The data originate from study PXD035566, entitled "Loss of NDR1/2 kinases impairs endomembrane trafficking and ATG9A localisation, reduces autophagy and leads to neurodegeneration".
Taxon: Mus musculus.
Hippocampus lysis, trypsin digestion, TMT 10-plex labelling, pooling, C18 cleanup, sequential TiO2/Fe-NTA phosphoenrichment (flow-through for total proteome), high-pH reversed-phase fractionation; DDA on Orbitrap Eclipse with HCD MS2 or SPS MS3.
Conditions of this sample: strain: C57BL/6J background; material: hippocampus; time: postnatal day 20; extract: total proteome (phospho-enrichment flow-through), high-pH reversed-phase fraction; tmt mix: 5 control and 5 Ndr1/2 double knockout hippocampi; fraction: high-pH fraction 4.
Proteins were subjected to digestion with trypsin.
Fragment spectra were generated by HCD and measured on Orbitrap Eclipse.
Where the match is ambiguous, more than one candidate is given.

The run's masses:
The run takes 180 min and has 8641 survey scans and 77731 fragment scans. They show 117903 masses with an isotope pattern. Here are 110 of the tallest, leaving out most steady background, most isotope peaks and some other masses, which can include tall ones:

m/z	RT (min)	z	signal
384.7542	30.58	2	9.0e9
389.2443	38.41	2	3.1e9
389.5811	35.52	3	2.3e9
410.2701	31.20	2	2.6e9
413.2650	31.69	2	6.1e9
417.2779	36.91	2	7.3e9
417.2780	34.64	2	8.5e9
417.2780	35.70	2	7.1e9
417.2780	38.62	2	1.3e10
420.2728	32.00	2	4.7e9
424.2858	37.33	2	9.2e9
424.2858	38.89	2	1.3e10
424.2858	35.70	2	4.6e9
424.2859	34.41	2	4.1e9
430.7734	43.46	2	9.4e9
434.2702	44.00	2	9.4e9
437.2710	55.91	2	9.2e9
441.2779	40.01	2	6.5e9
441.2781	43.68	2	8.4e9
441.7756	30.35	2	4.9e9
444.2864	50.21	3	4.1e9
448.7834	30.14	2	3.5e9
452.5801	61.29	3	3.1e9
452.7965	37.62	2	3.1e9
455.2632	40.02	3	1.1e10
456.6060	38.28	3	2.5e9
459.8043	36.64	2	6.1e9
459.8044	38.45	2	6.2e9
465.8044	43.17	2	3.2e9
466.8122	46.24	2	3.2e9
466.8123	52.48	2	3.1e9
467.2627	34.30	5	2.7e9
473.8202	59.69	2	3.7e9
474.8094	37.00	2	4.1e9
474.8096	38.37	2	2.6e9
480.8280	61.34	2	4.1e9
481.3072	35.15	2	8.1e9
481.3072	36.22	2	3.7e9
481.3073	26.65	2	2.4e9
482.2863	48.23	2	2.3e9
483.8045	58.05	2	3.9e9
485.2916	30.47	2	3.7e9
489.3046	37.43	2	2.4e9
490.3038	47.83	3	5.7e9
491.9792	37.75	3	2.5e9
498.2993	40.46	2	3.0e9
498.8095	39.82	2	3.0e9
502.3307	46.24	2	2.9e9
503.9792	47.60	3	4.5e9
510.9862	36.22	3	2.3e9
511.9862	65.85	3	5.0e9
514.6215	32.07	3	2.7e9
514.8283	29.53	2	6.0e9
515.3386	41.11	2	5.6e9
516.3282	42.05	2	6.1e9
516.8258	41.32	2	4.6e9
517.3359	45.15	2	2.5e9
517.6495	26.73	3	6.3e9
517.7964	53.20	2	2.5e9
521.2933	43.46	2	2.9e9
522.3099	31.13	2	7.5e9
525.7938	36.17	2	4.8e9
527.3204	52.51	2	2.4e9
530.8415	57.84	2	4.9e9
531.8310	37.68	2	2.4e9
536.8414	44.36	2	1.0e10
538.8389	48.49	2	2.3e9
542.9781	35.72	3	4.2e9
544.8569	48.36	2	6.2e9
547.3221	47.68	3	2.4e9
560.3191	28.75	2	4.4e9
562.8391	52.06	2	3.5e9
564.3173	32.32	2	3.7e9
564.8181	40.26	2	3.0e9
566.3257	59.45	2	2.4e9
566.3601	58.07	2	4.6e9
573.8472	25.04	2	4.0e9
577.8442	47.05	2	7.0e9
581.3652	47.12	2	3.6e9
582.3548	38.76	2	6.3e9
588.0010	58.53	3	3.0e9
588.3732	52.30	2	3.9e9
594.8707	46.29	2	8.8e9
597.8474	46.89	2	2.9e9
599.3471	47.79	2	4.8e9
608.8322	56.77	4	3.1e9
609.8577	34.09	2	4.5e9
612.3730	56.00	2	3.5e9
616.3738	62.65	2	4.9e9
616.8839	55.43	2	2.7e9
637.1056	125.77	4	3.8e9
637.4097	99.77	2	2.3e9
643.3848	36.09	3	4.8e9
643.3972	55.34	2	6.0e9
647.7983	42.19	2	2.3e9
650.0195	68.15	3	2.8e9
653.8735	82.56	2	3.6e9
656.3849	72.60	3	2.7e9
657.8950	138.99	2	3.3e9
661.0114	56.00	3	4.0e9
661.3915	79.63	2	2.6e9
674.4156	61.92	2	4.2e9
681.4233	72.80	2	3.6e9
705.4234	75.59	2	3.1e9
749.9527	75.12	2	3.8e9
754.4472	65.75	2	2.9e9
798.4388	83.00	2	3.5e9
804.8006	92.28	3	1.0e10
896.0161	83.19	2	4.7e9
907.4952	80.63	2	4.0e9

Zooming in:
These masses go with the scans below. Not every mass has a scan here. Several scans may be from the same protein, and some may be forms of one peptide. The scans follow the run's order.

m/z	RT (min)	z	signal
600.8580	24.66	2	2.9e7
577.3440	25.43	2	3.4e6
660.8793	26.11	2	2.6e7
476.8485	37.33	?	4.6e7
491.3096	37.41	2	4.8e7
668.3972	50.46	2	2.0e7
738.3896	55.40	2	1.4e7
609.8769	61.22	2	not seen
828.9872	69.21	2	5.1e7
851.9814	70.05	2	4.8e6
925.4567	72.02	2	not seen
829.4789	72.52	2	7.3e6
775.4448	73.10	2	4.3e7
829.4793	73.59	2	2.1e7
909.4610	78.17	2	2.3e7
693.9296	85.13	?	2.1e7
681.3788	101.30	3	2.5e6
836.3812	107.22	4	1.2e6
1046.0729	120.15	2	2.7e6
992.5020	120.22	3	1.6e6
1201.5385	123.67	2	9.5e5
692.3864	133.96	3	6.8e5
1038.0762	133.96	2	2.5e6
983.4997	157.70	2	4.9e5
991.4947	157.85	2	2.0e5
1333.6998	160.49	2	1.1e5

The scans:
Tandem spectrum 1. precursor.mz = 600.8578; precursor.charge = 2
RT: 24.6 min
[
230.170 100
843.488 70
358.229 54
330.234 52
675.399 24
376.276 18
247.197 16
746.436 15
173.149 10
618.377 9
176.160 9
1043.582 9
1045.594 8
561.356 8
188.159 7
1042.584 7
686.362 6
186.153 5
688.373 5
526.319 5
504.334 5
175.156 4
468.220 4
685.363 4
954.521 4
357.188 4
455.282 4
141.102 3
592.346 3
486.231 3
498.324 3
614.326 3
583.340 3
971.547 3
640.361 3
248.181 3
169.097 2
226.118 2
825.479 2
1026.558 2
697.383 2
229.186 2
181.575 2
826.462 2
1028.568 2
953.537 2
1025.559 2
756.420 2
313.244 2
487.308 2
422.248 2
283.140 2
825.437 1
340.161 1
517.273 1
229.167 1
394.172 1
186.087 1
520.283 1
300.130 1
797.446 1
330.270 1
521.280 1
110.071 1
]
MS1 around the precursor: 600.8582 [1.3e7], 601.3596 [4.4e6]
Top candidate: (tmt)-QPAGGGQK(tmt) (99%)
Explained peaks:
141.102	int(PA-CO)
169.097	int(PA)
186.087	int(GQ)
226.118	int(PAG)
230.170	cleaved tag
283.140	int(PAGG)
300.130	int(GGGQ)
330.234	a1
340.161	int(PAGGG)
358.229	b1
376.276	y1
422.248	y7 2+
455.282	b2
468.220	int(PAGGGQ)
487.308	y2-NH3
498.324	a3
504.334	y2
526.319	b3
561.356	y3
583.340	b4
592.346	parent-NH3 2+
618.377	y4
640.361	b5
675.399	y5
697.383	b6
746.436	y6
797.446	a7
825.437	b7
826.462	y7-NH3
843.488	y7

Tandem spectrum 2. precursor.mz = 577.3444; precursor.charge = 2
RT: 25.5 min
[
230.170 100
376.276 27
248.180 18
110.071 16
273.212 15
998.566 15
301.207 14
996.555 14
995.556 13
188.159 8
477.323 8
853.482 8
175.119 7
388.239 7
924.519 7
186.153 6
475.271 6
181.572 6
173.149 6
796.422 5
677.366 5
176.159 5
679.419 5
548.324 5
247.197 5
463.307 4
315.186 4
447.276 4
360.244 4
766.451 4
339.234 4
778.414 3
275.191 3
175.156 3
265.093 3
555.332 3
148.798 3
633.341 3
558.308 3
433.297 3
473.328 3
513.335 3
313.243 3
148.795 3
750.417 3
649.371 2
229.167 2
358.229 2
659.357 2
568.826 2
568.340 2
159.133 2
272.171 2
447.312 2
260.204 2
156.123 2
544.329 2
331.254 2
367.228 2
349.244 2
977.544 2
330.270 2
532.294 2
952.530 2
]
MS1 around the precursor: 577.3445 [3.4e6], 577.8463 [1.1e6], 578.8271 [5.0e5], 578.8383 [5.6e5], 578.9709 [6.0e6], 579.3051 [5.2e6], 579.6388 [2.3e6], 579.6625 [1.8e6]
Top candidate: (tmt)-ASSTTTK(tmt) (98%)
Explained peaks:
230.170	cleaved tag
273.212	a1
301.207	b1
360.244	a2
376.276	y1
388.239	b2
447.276	a3
475.271	b3
477.323	y2
558.308	b4-H2O
568.340	parent-H2O 2+
568.826	parent-NH3 2+
649.371	a5
659.357	b5-H2O
677.366	b5
679.419	y4
750.417	a6
766.451	y5
778.414	b6
853.482	y6

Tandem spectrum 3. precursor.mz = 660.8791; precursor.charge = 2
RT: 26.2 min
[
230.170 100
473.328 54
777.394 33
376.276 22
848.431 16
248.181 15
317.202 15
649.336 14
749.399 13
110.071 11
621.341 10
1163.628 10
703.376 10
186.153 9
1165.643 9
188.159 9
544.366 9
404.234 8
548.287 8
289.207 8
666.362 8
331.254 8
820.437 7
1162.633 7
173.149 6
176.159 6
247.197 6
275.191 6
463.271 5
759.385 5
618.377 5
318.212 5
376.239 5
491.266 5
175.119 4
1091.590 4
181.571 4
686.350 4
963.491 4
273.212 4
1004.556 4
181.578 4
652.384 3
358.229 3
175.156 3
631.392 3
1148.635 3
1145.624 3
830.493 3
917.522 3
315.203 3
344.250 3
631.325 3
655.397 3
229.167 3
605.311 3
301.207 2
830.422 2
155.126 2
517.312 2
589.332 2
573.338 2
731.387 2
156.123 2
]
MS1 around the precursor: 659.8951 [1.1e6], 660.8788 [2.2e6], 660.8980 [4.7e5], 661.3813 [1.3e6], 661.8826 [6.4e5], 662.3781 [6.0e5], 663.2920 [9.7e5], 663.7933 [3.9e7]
Top candidate: (tmt)-SSSGTQAPK(tmt) (99%)
Explained peaks:
230.170	cleaved tag
289.207	a1
317.202	b1
376.239	a2
376.276	y1
404.234	b2
463.271	a3
473.328	y2
491.266	b3
544.366	y3
548.287	b4
621.341	a5
631.325	b5-H2O
649.336	b5
655.397	y4-NH3
749.399	a6
759.385	b6-H2O
777.394	b6
820.437	a7
830.422	b7-H2O
830.493	y6
848.431	b7
917.522	y7
1004.556	y8

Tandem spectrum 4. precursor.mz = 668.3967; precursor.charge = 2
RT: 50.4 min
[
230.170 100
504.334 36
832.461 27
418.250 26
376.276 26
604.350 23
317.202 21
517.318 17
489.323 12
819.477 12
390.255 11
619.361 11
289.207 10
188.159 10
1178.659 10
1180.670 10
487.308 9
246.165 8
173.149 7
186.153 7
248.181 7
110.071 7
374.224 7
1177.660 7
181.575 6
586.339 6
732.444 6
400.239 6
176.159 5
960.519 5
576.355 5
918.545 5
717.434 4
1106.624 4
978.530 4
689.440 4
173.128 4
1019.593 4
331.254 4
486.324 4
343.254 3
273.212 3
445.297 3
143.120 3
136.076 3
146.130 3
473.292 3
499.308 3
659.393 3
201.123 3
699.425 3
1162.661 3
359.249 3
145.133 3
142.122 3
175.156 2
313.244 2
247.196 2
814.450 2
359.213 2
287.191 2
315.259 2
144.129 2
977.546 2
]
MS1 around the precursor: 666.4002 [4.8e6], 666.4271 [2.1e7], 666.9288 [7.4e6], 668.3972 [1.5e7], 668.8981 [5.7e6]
Top candidate: (tmt)-STVSLDQK(tmt) (99%)
Explained peaks:
173.128	int(TV-CO)
201.123	int(TV)
230.170	cleaved tag
289.207	a1
317.202	b1
359.249	y1-NH3
376.276	y1
390.255	a2
400.239	b2-H2O
418.250	b2
486.324	y2-H2O
487.308	y2-NH3
489.323	a3
499.308	b3-H2O
504.334	y2
517.318	b3
576.355	a4
586.339	b4-H2O
604.350	b4
619.361	y3
659.393	parent-H2O 2+
689.440	a5
699.425	b5-H2O
717.434	b5
732.444	y4
814.450	b6-H2O
819.477	y5
832.461	b6
918.545	y6
960.519	b7
1019.593	y7

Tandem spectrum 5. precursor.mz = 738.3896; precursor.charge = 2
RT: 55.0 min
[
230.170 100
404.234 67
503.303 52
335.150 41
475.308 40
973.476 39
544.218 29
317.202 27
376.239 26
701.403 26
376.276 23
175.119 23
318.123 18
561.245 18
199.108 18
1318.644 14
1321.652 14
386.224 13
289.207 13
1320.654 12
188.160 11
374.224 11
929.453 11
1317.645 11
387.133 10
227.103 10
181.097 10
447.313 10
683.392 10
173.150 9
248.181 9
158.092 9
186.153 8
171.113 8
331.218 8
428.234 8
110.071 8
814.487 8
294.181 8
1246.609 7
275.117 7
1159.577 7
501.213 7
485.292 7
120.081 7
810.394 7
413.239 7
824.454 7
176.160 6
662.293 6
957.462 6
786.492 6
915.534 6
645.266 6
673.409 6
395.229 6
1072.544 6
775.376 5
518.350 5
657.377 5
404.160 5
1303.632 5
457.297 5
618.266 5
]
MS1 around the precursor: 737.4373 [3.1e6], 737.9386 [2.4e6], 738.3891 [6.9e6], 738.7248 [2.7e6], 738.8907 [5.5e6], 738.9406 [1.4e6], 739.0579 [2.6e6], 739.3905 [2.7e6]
Top candidate: (tmt)-SSVPTITPEC(cam)R (99%)
Explained peaks:
158.092	y1-NH3
171.113	int(PT-CO)
175.119	y1
181.097	int(PT-H2O)
199.108	int(PT)
227.103	int(PE)
230.170	cleaved tag
289.207	a1
317.202	b1
318.123	y2-NH3
335.150	y2
376.239	a2
386.224	b2-H2O
387.133	int(PEC(cam))
404.234	b2
413.239	int(PTIT)
475.308	a3
485.292	b3-H2O
503.303	b3
544.218	y4-NH3
561.245	y4
645.266	y5-NH3
662.293	y5
673.409	a5
683.392	b5-H2O
701.403	b5
775.376	y6
786.492	a6
814.487	b6
915.534	b7
973.476	y8
1072.544	y9
1159.577	y10

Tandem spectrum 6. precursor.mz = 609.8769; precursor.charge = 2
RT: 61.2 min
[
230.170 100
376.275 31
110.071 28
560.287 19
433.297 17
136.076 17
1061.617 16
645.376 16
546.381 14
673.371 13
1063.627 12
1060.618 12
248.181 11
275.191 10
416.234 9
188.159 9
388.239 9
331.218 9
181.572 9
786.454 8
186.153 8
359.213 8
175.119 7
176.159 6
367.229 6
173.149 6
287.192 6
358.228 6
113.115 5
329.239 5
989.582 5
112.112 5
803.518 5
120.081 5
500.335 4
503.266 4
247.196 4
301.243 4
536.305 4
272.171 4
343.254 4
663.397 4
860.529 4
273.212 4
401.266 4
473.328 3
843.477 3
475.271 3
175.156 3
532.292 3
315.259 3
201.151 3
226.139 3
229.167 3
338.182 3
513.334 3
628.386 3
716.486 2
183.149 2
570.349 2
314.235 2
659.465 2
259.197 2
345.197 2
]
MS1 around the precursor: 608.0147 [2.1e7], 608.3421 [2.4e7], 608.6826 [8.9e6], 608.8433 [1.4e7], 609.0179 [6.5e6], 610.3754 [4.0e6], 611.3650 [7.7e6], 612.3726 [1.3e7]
Top candidate: (tmt)-GESGILGK(tmt) (99%)
Explained peaks:
230.170	cleaved tag
259.197	a1
287.192	b1
376.275	y1
388.239	a2
416.234	b2
433.297	y2
475.271	a3
503.266	b3
532.292	a4
546.381	y3
560.287	b4
645.376	a5
659.465	y4
673.371	b5
716.486	y5
786.454	b6
803.518	y6
843.477	b7

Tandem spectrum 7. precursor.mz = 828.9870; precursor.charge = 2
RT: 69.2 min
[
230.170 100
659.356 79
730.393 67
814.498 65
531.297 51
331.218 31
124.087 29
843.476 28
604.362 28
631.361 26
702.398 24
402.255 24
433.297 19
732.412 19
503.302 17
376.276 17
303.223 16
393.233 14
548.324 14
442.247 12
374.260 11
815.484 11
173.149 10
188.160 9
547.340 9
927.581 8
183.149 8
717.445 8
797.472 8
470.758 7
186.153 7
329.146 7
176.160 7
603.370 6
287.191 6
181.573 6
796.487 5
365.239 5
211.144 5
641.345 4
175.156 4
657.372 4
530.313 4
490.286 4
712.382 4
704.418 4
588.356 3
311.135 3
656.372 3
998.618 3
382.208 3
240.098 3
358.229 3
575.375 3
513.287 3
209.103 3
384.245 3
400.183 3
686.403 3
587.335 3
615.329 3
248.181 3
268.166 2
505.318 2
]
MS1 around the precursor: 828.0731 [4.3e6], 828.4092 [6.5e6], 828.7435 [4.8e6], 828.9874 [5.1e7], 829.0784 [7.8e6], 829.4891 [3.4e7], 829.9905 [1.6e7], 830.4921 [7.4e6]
Top candidate: (tmt)-TAEQALPLGNGK(tmt) (99%)
Explained peaks:
183.149	int(LP-CO)
211.144	int(LP)
230.170	cleaved tag
268.166	int(PLG)
303.223	a1
311.135	int(AEQ-H2O)
329.146	int(AEQ)
331.218	b1
374.260	a2
376.276	y1
382.208	int(PLGN)
384.245	b2-H2O
400.183	int(AEQA)
402.255	b2
433.297	y2
503.302	a3
513.287	b3-H2O
530.313	y3-NH3
531.297	b3
547.340	y3
587.335	y4-NH3
604.362	y4
631.361	a4
641.345	b4-H2O
659.356	b4
702.398	a5
712.382	b5-H2O
717.445	y5
730.393	b5
797.472	y6-NH3
814.498	y6
815.484	a6
843.476	b6
927.581	y7
998.618	y8

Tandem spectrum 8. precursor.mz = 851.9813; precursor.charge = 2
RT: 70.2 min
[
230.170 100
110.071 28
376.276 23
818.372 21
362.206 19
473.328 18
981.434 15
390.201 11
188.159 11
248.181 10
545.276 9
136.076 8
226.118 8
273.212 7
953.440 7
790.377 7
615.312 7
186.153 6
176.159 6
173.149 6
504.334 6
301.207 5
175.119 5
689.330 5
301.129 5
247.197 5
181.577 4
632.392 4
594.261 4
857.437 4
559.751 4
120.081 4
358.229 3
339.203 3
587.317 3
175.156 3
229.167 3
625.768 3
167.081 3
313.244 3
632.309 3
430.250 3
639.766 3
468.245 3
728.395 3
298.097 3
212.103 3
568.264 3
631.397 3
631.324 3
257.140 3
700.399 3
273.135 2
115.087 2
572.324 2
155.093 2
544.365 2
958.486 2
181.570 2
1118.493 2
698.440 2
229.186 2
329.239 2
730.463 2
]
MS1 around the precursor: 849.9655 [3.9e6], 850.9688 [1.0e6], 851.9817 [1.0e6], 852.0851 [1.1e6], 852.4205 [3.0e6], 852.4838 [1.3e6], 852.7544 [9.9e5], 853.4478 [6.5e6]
Top candidate: (tmt)-C(cam)PQLETLQQK(tmt) (99%)
Explained peaks:
230.170	cleaved tag
362.206	a1
376.276	y1
390.201	b1
504.334	y2
587.317	a3
615.312	b3
632.392	y3
700.399	a4
728.395	b4
857.437	b5
958.486	b6

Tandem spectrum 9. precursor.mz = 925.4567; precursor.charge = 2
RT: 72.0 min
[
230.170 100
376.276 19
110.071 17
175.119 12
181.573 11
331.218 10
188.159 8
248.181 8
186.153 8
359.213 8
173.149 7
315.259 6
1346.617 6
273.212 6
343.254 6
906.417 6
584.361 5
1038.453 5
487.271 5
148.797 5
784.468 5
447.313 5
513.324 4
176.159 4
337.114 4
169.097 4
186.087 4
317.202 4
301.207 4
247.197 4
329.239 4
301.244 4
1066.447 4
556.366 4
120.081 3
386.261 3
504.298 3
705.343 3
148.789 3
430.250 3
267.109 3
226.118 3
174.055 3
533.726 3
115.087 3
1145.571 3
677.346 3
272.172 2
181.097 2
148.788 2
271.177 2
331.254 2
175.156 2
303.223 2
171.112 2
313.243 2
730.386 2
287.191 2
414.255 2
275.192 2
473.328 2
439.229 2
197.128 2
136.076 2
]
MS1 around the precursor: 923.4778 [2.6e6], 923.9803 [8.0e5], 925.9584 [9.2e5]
Top candidate: (tmt)-EQW(diox)SNC(cam)PTIGQIR (90%)
Explained peaks:
175.119	y1
230.170	cleaved tag
271.177	y2-NH3
331.218	a1
359.213	b1
487.271	b2
677.346	a3
705.343	b3
784.468	y7
906.417	b5
1038.453	a6
1066.447	b6
1145.571	y10
1346.617	y11-NH3

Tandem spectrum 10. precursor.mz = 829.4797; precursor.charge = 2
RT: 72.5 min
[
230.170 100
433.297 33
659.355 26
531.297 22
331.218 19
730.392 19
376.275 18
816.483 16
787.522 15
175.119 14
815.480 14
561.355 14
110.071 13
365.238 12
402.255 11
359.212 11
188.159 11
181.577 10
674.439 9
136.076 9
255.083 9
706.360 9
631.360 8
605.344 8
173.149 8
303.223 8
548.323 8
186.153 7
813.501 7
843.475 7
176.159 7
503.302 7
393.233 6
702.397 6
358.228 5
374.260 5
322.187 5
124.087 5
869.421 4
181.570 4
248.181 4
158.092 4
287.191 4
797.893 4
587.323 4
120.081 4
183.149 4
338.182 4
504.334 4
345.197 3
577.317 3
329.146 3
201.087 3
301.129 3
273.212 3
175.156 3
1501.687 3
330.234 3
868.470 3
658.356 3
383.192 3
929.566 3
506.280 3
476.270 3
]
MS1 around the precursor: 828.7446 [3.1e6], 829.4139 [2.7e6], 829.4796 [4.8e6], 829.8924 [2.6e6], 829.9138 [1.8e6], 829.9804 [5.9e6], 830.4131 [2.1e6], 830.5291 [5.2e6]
Relative to scan 7, this peptide measures about 0.99 Da heavier. The peaks in common include scan 7's b1, b2, b3, b4, b5, b6, y1 and y2. Moved by the same mass: that scan's y3 to 548.323, y4 to 605.344, y6 to 815.480.
Top candidate: (tmt)-TAEQALPLGN(deam)GK(tmt) (99%)
Explained peaks:
230.170	cleaved tag
303.223	a1
329.146	int(AEQ)
331.218	b1
374.260	a2
376.275	y1
383.192	int(PLGN(deam))
402.255	b2
433.297	y2
503.302	a3
531.297	b3
548.323	y3
605.344	y4
631.360	a4
659.355	b4
702.397	a5
730.392	b5
815.480	y6
843.475	b6

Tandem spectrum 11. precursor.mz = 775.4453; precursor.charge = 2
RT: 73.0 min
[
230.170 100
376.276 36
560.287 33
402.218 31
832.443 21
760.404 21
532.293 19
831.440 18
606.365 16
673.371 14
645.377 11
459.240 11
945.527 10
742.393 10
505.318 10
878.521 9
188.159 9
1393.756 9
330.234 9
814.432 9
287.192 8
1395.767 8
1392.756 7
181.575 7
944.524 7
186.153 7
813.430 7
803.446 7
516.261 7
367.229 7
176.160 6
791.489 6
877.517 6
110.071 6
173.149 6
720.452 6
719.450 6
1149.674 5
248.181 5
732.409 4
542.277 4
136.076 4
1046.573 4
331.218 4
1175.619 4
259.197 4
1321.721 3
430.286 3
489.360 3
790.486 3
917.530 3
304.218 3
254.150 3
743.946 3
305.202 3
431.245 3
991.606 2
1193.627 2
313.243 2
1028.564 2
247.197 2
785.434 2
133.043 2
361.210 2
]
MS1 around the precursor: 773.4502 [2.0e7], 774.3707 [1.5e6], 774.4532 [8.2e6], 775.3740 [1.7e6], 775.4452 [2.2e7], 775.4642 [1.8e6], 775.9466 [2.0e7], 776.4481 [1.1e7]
Top candidate: (tmt)-GDGTISAITEK(tmt) (99%)
Explained peaks:
230.170	cleaved tag
259.197	a1
287.192	b1
376.276	y1
402.218	b2
431.245	a3
459.240	b3
505.318	y2
532.293	a4
542.277	b4-H2O
560.287	b4
606.365	y3
645.377	a5
673.371	b5
719.450	y4
732.409	a6
742.393	b6-H2O
760.404	b6
790.486	y5
803.446	a7
813.430	b7-H2O
831.440	b7
877.517	y6
944.524	b8

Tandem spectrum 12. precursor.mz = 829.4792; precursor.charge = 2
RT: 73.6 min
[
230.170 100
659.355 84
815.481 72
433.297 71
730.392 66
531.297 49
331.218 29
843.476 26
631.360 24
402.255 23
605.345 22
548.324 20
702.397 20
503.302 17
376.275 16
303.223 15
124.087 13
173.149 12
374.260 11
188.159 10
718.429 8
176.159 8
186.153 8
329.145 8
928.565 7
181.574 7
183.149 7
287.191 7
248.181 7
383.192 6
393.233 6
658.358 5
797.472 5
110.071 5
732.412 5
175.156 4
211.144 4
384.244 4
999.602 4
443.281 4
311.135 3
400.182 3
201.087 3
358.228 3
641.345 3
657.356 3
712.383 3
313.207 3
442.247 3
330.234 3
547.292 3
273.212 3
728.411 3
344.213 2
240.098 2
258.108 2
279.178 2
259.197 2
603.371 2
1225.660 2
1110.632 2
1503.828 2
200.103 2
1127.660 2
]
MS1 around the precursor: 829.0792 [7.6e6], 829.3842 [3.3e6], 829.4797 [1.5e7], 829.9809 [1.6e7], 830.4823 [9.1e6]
The same precursor as scan 10. The peaks in common include scan 10's b4, b5, b6, y1, y2, y3, y4 and y6.
Top candidate: (tmt)-TAEQALPLGN(deam)GK(tmt) (99%)
Explained peaks:
183.149	int(LP-CO)
200.103	int(QA)
201.087	int(AE)
211.144	int(LP)
230.170	cleaved tag
240.098	int(EQ-H2O)
258.108	int(EQ)
303.223	a1
311.135	int(AEQ-H2O)
329.145	int(AEQ)
331.218	b1
374.260	a2
376.275	y1
383.192	int(PLGN(deam))
384.244	b2-H2O
400.182	int(AEQA)
402.255	b2
433.297	y2
503.302	a3
531.297	b3
548.324	y3
605.345	y4
631.360	a4
641.345	b4-H2O
659.355	b4
702.397	a5
712.383	b5-H2O
718.429	y5
730.392	b5
815.481	y6
843.476	b6
928.565	y7
999.602	y8
1110.632	b9
1127.660	y9
1225.660	b10

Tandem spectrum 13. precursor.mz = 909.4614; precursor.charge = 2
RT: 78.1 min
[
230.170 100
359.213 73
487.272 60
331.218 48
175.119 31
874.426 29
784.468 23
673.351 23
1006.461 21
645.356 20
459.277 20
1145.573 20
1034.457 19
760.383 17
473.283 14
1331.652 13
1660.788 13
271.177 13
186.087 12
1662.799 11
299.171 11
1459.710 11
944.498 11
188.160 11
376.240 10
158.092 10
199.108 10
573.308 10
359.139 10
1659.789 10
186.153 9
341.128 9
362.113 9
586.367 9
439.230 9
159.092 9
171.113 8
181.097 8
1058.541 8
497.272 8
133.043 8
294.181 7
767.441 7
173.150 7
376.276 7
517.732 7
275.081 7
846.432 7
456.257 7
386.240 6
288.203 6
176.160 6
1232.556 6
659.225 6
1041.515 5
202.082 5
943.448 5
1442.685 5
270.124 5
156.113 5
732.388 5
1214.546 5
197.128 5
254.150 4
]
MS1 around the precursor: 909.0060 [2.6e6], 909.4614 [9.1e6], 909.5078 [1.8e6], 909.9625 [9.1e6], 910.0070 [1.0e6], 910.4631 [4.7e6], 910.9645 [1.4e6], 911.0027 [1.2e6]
Relative to scan 9, this peptide measures about 31.99 Da lighter. Recurring here: that scan's b1, b2, y1, y7 and y10. Moved by the same mass: scan 9's b3 to 673.351, b5 to 874.426, b6 to 1034.457.
Top candidate: (tmt)-EQWSNC(cam)PTIGQIR (99%)
Explained peaks:
133.043	C(cam) immonium
158.092	y1-NH3
159.092	W immonium
171.113	int(IG)
175.119	y1
181.097	int(PT-H2O)
186.087	int(GQ)
199.108	int(PT)
202.082	int(SN)
230.170	cleaved tag
271.177	y2-NH3
275.081	int(NC(cam))
288.203	y2
299.171	int(IGQ)
331.218	a1
341.128	int(C(cam)PT-H2O)
359.139	int(C(cam)PT)
359.213	b1
362.113	int(SNC(cam))
456.257	y4-NH3
459.277	a2
473.283	y4
487.272	b2
497.272	int(PTIGQ)
586.367	y5
645.356	a3
673.351	b3
732.388	a4
760.383	b4
767.441	y7-NH3
784.468	y7
846.432	a5
874.426	b5
944.498	y8
1006.461	a6
1034.457	b6
1041.515	y9-NH3
1058.541	y9
1145.573	y10
1214.546	b8-H2O
1232.556	b8
1331.652	y11
1442.685	y12-NH3
1459.710	y12

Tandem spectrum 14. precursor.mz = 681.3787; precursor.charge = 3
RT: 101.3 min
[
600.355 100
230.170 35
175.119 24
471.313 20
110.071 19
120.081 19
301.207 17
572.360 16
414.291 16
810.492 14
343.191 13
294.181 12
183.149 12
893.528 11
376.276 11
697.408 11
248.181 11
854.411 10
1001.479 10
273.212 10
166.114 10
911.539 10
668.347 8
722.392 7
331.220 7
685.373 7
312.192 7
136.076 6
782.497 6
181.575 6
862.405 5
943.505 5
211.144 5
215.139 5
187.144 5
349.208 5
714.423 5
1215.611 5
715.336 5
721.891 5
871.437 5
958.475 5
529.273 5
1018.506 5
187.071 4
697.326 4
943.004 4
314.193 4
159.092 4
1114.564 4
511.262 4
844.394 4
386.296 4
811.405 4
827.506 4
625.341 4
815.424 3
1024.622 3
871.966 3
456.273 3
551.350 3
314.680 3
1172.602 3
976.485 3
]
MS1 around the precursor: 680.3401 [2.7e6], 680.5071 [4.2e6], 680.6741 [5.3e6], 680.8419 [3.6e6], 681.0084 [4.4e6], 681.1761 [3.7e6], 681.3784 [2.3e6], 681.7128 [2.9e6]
Top candidate: (tmt)-ALGEPITLFGEGPAERR (99%)
Explained peaks:
120.081	F immonium
166.114	y2 2+
175.119	y1
183.149	int(PI-CO)
187.071	int(GE)
187.144	int(IT-CO)
211.144	int(PI)
215.139	int(IT)
230.170	cleaved tag
273.212	a1
294.181	int(PIT-H2O)
301.207	b1
312.192	int(PIT)
314.193	y2-NH3
314.680	y5 2+
331.220	y2
343.191	y6 2+
386.296	a2
414.291	b2
471.313	b3
572.360	a4
600.355	b4
668.347	y6-NH3
685.373	y6
697.408	b5
721.891	y13 2+
722.392	y13 2+ M+1
782.497	a6
810.492	b6
854.411	y8-NH3
871.437	y8
893.528	b7-H2O
911.539	b7
1001.479	y9-NH3
1018.506	y9
1024.622	b8
1114.564	y10-NH3
1215.611	y11-NH3

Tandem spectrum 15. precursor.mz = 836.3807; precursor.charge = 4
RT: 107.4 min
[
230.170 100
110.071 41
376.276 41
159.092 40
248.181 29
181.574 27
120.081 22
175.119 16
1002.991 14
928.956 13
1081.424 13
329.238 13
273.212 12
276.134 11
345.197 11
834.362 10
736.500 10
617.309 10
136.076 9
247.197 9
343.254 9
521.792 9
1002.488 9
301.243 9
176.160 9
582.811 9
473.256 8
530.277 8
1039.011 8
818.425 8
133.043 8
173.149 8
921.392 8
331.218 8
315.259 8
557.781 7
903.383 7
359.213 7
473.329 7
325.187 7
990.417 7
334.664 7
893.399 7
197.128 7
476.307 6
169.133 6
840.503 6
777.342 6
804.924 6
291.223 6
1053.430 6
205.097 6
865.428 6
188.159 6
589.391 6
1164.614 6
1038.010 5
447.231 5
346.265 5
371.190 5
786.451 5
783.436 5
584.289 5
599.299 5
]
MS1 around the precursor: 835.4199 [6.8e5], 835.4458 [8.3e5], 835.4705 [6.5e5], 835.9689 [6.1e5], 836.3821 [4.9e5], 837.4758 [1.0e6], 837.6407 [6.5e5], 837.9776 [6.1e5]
Top candidate: (tmt)-DQGSC(cam)GSC(cam)WAFGAVEAISDRTC(cam)IHTNGR isolated at M+1 (99%)
Explained peaks:
110.071	H immonium
120.081	F immonium
133.043	C(cam) immonium
159.092	W immonium
175.119	y1
230.170	cleaved tag
276.134	int(AFG)
345.197	b1
371.190	int(AVEA)
447.231	y4
473.256	b2
530.277	b3
557.781	y9 2+
584.289	y5
599.299	b4-H2O
617.309	b4
777.342	b5
834.362	b6
893.399	a7
903.383	b7-H2O
921.392	b7
928.956	y17 2+
1002.488	y18 2+
1002.991	y18 2+ M+1
1038.010	y19 2+
1053.430	a8
1081.424	b8

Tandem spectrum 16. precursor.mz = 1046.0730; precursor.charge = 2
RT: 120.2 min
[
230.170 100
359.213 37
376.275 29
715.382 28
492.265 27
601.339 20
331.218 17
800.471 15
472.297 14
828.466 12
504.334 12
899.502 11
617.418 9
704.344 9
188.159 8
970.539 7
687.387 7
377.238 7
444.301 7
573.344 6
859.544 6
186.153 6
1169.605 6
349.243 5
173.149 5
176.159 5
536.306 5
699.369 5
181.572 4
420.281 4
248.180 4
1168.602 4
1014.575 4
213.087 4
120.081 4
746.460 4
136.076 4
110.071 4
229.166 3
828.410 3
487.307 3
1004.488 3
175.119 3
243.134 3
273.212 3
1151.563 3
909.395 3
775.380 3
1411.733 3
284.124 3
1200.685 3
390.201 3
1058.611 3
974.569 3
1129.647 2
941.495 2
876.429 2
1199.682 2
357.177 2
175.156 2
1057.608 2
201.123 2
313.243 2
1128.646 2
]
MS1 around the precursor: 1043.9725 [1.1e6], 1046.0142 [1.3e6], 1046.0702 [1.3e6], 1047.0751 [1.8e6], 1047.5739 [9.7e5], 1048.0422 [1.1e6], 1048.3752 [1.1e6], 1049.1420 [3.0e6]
Top candidate: (tmt)-ELENLAAM(ox)DLELQK(tmt) (99%)
Explained peaks:
230.170	cleaved tag
243.134	int(LE)
331.218	a1
357.177	int(LEN)
359.213	b1
376.275	y1
444.301	a2
472.297	b2
487.307	y2-NH3
504.334	y2
573.344	a3
601.339	b3
617.418	y3
687.387	a4
715.382	b4
746.460	y4
800.471	a5
828.466	b5
859.544	y5
899.502	b6
970.539	b7
974.569	y6
1057.608	y7-CH4SO
1058.611	y7-CH4SO M+1
1128.646	y8-CH4SO
1129.647	y8-CH4SO M+1
1168.602	b9-CH4SO
1199.682	y9-CH4SO
1200.685	y9-CH4SO M+1
Another precursor seems to contribute: (tmt)-FDPDATQFIEYC(cam)K(tmt), 2+, precursor 1046.53. Ions: b2 492.265, y2 536.306, y3 699.369, b4 704.344, b5 775.380, y4 828.410, b6 876.429, y5 941.495, b7 1004.488, b8 1151.563

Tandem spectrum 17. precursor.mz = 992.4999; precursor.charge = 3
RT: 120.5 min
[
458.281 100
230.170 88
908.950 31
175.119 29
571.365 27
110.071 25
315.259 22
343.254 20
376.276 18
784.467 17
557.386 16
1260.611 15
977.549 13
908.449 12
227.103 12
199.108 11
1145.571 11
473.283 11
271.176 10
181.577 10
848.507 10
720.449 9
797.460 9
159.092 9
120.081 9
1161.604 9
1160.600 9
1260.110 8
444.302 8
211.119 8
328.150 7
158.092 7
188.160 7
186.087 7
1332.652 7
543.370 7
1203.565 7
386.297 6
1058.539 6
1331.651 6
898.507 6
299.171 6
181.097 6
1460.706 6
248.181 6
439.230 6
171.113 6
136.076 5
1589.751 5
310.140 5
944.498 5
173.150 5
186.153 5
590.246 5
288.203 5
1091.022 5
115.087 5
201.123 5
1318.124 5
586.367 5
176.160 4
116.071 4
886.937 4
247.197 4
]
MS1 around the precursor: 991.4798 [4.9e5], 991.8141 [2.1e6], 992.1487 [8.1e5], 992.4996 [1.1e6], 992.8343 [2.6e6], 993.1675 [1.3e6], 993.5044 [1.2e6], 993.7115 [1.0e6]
Compared with scan 13, this peptide measures about 1157.57 Da heavier. The peaks in common include scan 13's y2, y4, y5, y7, y8, y9, y10 and y11.
Top candidate: (tmt)-IDLPETFDAREQWSNC(cam)PTIGQIR (99%)
Explained peaks:
120.081	F immonium
158.092	y1-NH3
159.092	W immonium
171.113	int(IG)
175.119	y1
181.097	int(PT-H2O)
186.087	int(GQ)
199.108	int(PT)
227.103	int(PE)
230.170	cleaved tag
271.176	y2-NH3
288.203	y2
299.171	int(IGQ)
310.140	int(PET-H2O)
315.259	a1
328.150	int(PET)
343.254	b1
458.281	b2
473.283	y4
543.370	a3
571.365	b3
586.367	y5
590.246	int(PETFD)
784.467	y7
797.460	b5
898.507	b6
908.449	y15 2+
944.498	y8
1058.539	y9
1145.571	y10
1160.600	b8
1161.604	b8 M+1
1331.651	y11
1332.652	y11 M+1

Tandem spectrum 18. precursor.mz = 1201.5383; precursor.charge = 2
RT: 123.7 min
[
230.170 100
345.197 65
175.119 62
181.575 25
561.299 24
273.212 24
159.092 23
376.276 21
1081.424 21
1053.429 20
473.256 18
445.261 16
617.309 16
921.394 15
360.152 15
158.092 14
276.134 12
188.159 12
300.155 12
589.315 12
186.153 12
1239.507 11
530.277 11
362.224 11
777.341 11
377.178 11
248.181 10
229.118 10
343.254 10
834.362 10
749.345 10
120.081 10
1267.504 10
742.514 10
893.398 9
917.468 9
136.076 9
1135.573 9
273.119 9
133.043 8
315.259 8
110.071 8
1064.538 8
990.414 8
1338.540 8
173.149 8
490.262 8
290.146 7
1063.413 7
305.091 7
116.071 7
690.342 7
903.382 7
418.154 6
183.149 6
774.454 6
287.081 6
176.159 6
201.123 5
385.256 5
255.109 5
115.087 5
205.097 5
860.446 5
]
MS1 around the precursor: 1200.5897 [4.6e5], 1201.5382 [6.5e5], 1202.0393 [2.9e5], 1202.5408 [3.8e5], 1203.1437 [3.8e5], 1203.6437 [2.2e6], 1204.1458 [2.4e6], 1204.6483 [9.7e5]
Top candidate: (tmt)-DQGSC(cam)GSC(cam)WAFGAVEAISDR (99%)
Explained peaks:
120.081	F immonium
133.043	C(cam) immonium
158.092	y1-NH3
159.092	W immonium
175.119	y1
201.123	int(IS)
205.097	int(FG)
229.118	int(VE)
230.170	cleaved tag
273.119	y2-NH3
276.134	int(AFG)
287.081	int(GSC(cam)-H2O)
290.146	y2
300.155	int(AVE)
305.091	int(GSC(cam))
345.197	b1
360.152	y3-NH3
377.178	y3
418.154	int(C(cam)WA)
445.261	a2
473.256	b2
490.262	y4
530.277	b3
561.299	y5
589.315	a4
617.309	b4
690.342	y6
749.345	a5
777.341	b5
834.362	b6
860.446	y8
893.398	a7
903.382	b7-H2O
917.468	y9
921.394	b7
1053.429	a8
1063.413	b8-H2O
1064.538	y10
1081.424	b8
1135.573	y11
1239.507	a9
1267.504	b9
1338.540	b10

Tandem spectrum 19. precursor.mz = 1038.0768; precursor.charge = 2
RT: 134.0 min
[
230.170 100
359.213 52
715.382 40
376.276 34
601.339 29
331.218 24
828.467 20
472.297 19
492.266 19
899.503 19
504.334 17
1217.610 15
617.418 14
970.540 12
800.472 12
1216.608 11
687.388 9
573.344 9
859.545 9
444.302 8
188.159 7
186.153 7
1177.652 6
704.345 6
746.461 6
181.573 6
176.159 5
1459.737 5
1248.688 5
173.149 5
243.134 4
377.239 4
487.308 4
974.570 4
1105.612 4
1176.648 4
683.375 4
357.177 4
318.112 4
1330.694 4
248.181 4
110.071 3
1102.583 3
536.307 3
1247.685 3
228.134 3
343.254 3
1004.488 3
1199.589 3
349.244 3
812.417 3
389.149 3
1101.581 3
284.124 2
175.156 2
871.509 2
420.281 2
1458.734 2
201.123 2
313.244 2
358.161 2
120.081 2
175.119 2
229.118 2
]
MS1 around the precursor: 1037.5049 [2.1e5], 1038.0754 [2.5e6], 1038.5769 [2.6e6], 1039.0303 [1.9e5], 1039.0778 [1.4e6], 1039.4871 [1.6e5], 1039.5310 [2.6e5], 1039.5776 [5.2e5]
Against scan 16, this peptide measures about 15.99 Da lighter. The peaks in common include scan 16's b6, b7, y1, y2, y3, y4, y5 and y6.
Top candidate: (tmt)-ELENLAAMDLELQK(tmt) (99%)
Explained peaks:
201.123	int(DL-CO)
228.134	int(NL)
229.118	int(DL)
230.170	cleaved tag
243.134	int(LE)
318.112	int(AMD)
331.218	a1
357.177	int(LEN)
358.161	int(DLE)
359.213	b1
376.276	y1
389.149	int(AAMD)
444.302	a2
472.297	b2
487.308	y2-NH3
504.334	y2
573.344	a3
601.339	b3
617.418	y3
687.388	a4
715.382	b4
746.461	y4
800.472	a5
828.467	b5
859.545	y5
871.509	a6
899.503	b6
970.540	b7
974.570	y6
1101.581	b8
1102.583	b8 M+1
1105.612	y7
1176.648	y8
1199.589	b9-NH3
1216.608	b9
1217.610	b9 M+1
1247.685	y9
1458.734	b11
Another precursor seems to contribute: (tmt)-FDPDATQFIEFC(cam)K(tmt), 2+, precursor 1038.53. Ions: b2 492.266, y2 536.307, y3 683.375, b4 704.345, y4 812.417, b7 1004.488

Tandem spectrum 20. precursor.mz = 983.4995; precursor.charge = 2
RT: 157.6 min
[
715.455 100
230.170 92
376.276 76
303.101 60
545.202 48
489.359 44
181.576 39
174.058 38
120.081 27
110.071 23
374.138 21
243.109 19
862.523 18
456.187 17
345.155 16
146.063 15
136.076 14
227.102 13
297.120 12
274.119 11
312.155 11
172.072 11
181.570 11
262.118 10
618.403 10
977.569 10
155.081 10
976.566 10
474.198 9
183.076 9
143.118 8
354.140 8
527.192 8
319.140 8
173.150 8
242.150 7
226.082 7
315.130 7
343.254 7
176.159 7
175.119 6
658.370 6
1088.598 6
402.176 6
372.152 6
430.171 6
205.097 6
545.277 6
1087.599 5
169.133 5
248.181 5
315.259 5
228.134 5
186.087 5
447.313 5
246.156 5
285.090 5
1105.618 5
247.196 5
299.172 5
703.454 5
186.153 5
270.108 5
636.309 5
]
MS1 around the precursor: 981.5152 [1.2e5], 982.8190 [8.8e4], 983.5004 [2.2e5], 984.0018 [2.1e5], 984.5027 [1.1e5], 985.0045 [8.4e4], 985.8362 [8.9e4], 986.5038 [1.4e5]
Top candidate: (ac)-MEANGFGLQNFPELK(tmt) (99%)
Explained peaks:
120.081	F immonium
146.063	a1
172.072	int(NG)
174.058	b1
186.087	int(AN)
205.097	int(GF)
227.102	int(PE)
230.170	cleaved tag
242.150	int(LQ)
243.109	int(QN)
262.118	int(NF)
285.090	b2-H2O
297.120	int(EAN-H2O)
299.172	int(GLQ)
303.101	b2
315.130	int(EAN)
319.140	int(NGF)
372.152	int(EANG)
374.138	b3
376.276	y1
489.359	y2
527.192	b5-H2O
545.202	b5
618.403	y3
715.455	y4
862.523	y5
976.566	y6
977.569	y6 M+1
1087.599	y7-NH3
1088.598	y7-NH3 M+1

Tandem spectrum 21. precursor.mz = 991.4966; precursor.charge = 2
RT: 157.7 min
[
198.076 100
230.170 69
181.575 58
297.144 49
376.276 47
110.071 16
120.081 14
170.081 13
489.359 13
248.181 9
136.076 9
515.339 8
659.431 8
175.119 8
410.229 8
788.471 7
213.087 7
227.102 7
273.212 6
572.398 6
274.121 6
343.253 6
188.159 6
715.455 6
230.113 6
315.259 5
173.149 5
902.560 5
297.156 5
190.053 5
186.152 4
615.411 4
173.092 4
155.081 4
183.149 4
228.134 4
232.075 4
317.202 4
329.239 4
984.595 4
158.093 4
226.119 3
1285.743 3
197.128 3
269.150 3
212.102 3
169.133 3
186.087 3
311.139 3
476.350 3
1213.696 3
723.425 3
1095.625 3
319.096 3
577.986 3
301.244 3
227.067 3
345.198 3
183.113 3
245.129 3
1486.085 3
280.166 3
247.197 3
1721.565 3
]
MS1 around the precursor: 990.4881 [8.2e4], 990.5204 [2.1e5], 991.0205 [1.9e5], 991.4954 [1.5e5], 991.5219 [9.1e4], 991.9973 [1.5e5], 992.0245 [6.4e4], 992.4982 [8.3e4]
Compared with scan 20, this peptide measures about 15.99 Da heavier. Recurring here: that scan's y1, y2 and y4. Shifted by that mass: scan 20's b1 to 190.053, b2 to 319.096.
Top candidate: (ac)-M(ox)EANGFGLQNFPELK(tmt) (90%)
Explained peaks:
120.081	F immonium
190.053	b1
230.170	cleaved tag
319.096	b2
376.276	y1
489.359	y2
715.455	y4

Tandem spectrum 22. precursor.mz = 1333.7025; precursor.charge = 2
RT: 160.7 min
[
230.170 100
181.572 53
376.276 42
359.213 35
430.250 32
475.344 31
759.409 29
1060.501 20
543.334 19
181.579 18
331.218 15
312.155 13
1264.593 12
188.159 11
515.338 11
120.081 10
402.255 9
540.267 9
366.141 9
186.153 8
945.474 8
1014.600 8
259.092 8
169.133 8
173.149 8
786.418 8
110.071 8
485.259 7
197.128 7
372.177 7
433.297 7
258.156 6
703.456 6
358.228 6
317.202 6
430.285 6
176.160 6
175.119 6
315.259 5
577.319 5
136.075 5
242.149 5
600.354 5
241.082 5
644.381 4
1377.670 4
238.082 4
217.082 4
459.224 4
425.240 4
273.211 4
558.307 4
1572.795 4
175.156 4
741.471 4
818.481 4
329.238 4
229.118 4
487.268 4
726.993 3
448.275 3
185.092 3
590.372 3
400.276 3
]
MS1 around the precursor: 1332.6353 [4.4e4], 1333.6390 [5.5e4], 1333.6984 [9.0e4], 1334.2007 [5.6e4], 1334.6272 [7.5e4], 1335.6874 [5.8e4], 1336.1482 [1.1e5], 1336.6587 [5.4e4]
Top candidate: (tmt)-EALTDADDFGLQFPVDLDVK(tmt) (99%)
Explained peaks:
120.081	F immonium
169.133	int(PV-CO)
197.128	int(PV)
217.082	int(TD)
229.118	int(DL)
230.170	cleaved tag
242.149	int(LQ)
312.155	int(PVD)
331.218	a1
359.213	b1
376.276	y1
402.255	a2
425.240	int(PVDL)
430.250	b2
459.224	int(FPVD)
475.344	y2
515.338	a3
540.267	int(PVDLD)
543.334	b3
590.372	y3
644.381	b4
703.456	y4
759.409	b5
818.481	y5
945.474	b7
1014.600	y7
1060.501	b8
1264.593	b10
1377.670	b11

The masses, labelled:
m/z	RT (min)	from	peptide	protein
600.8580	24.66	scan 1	(tmt)-QPAGGGQK(tmt)	EG331392 protein (B2RQA0)
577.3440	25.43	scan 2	(tmt)-ASSTTTK(tmt)	Prpf4
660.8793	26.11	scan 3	(tmt)-SSSGTQAPK(tmt)	EG331392 protein (B2RQA0)
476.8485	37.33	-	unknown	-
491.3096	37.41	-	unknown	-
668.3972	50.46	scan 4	(tmt)-STVSLDQK(tmt)	Prpf4
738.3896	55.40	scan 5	(tmt)-SSVPTITPEC(cam)R	Chgb
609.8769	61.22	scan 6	(tmt)-GESGILGK(tmt)	Prpf4
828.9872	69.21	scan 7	(tmt)-TAEQALPLGNGK(tmt)	Slc6a11
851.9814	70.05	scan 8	(tmt)-C(cam)PQLETLQQK(tmt)	Hap1
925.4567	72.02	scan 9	(tmt)-EQW(diox)SNC(cam)PTIGQIR	Ctsb
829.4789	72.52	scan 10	(tmt)-TAEQALPLGN(deam)GK(tmt)	Slc6a11
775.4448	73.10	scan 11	(tmt)-GDGTISAITEK(tmt)	Slc6a11
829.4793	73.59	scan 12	(tmt)-TAEQALPLGN(deam)GK(tmt)	Slc6a11
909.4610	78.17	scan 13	(tmt)-EQWSNC(cam)PTIGQIR	Ctsb
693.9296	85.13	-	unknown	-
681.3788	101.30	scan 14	(tmt)-ALGEPITLFGEGPAERR	Prpf4
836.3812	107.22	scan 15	(tmt)-DQGSC(cam)GSC(cam)WAFGAVEAISDRTC(cam)IHTNGR isolated at M+1	Ctsb
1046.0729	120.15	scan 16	(tmt)-ELENLAAM(ox)DLELQK(tmt)	Chgb
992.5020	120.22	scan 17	(tmt)-IDLPETFDAREQWSNC(cam)PTIGQIR	Ctsb
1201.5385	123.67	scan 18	(tmt)-DQGSC(cam)GSC(cam)WAFGAVEAISDR	Ctsb
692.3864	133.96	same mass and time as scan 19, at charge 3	(tmt)-ELENLAAMDLELQK(tmt)	Chgb
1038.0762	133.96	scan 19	(tmt)-ELENLAAMDLELQK(tmt)	Chgb
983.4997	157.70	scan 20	(ac)-MEANGFGLQNFPELK(tmt)	Urod
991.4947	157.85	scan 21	(ac)-M(ox)EANGFGLQNFPELK(tmt)	Urod
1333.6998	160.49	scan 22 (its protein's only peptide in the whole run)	(tmt)-EALTDADDFGLQFPVDLDVK(tmt)	Plscr3 (rests on one peptide)

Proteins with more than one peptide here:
- Scans 1 and 3: 2 peptides of EG331392 protein (Gm5124, B2RQA0). These scans cover residues 315-323 and 416-423 of its 509 residues.
- Scans 2, 4, 6 and 14: 4 peptides of U4/U6 small nuclear ribonucleoprotein Prp4 (Prpf4, Q9DAW6). These scans cover residues 6-12, 45-52, 113-129 and 284-291 of its 521 residues.
- Scans 5, 16 and 19: 2 peptides of Secretogranin-1 (Chgb, P16014). These scans cover residues 48-58 and 655-668 of its 677 residues.
- Scans 7, 10, 11 and 12: 2 peptides of Sodium- and chloride-dependent GABA transporter 3 (Slc6a11, P31650). These scans cover residues 2-13 and 613-623 of its 627 residues.
- Scans 9, 13, 15, 17 and 18: 4 peptides of Cathepsin B (Ctsb, P10605). These scans cover residues 78-128 of its 339 residues.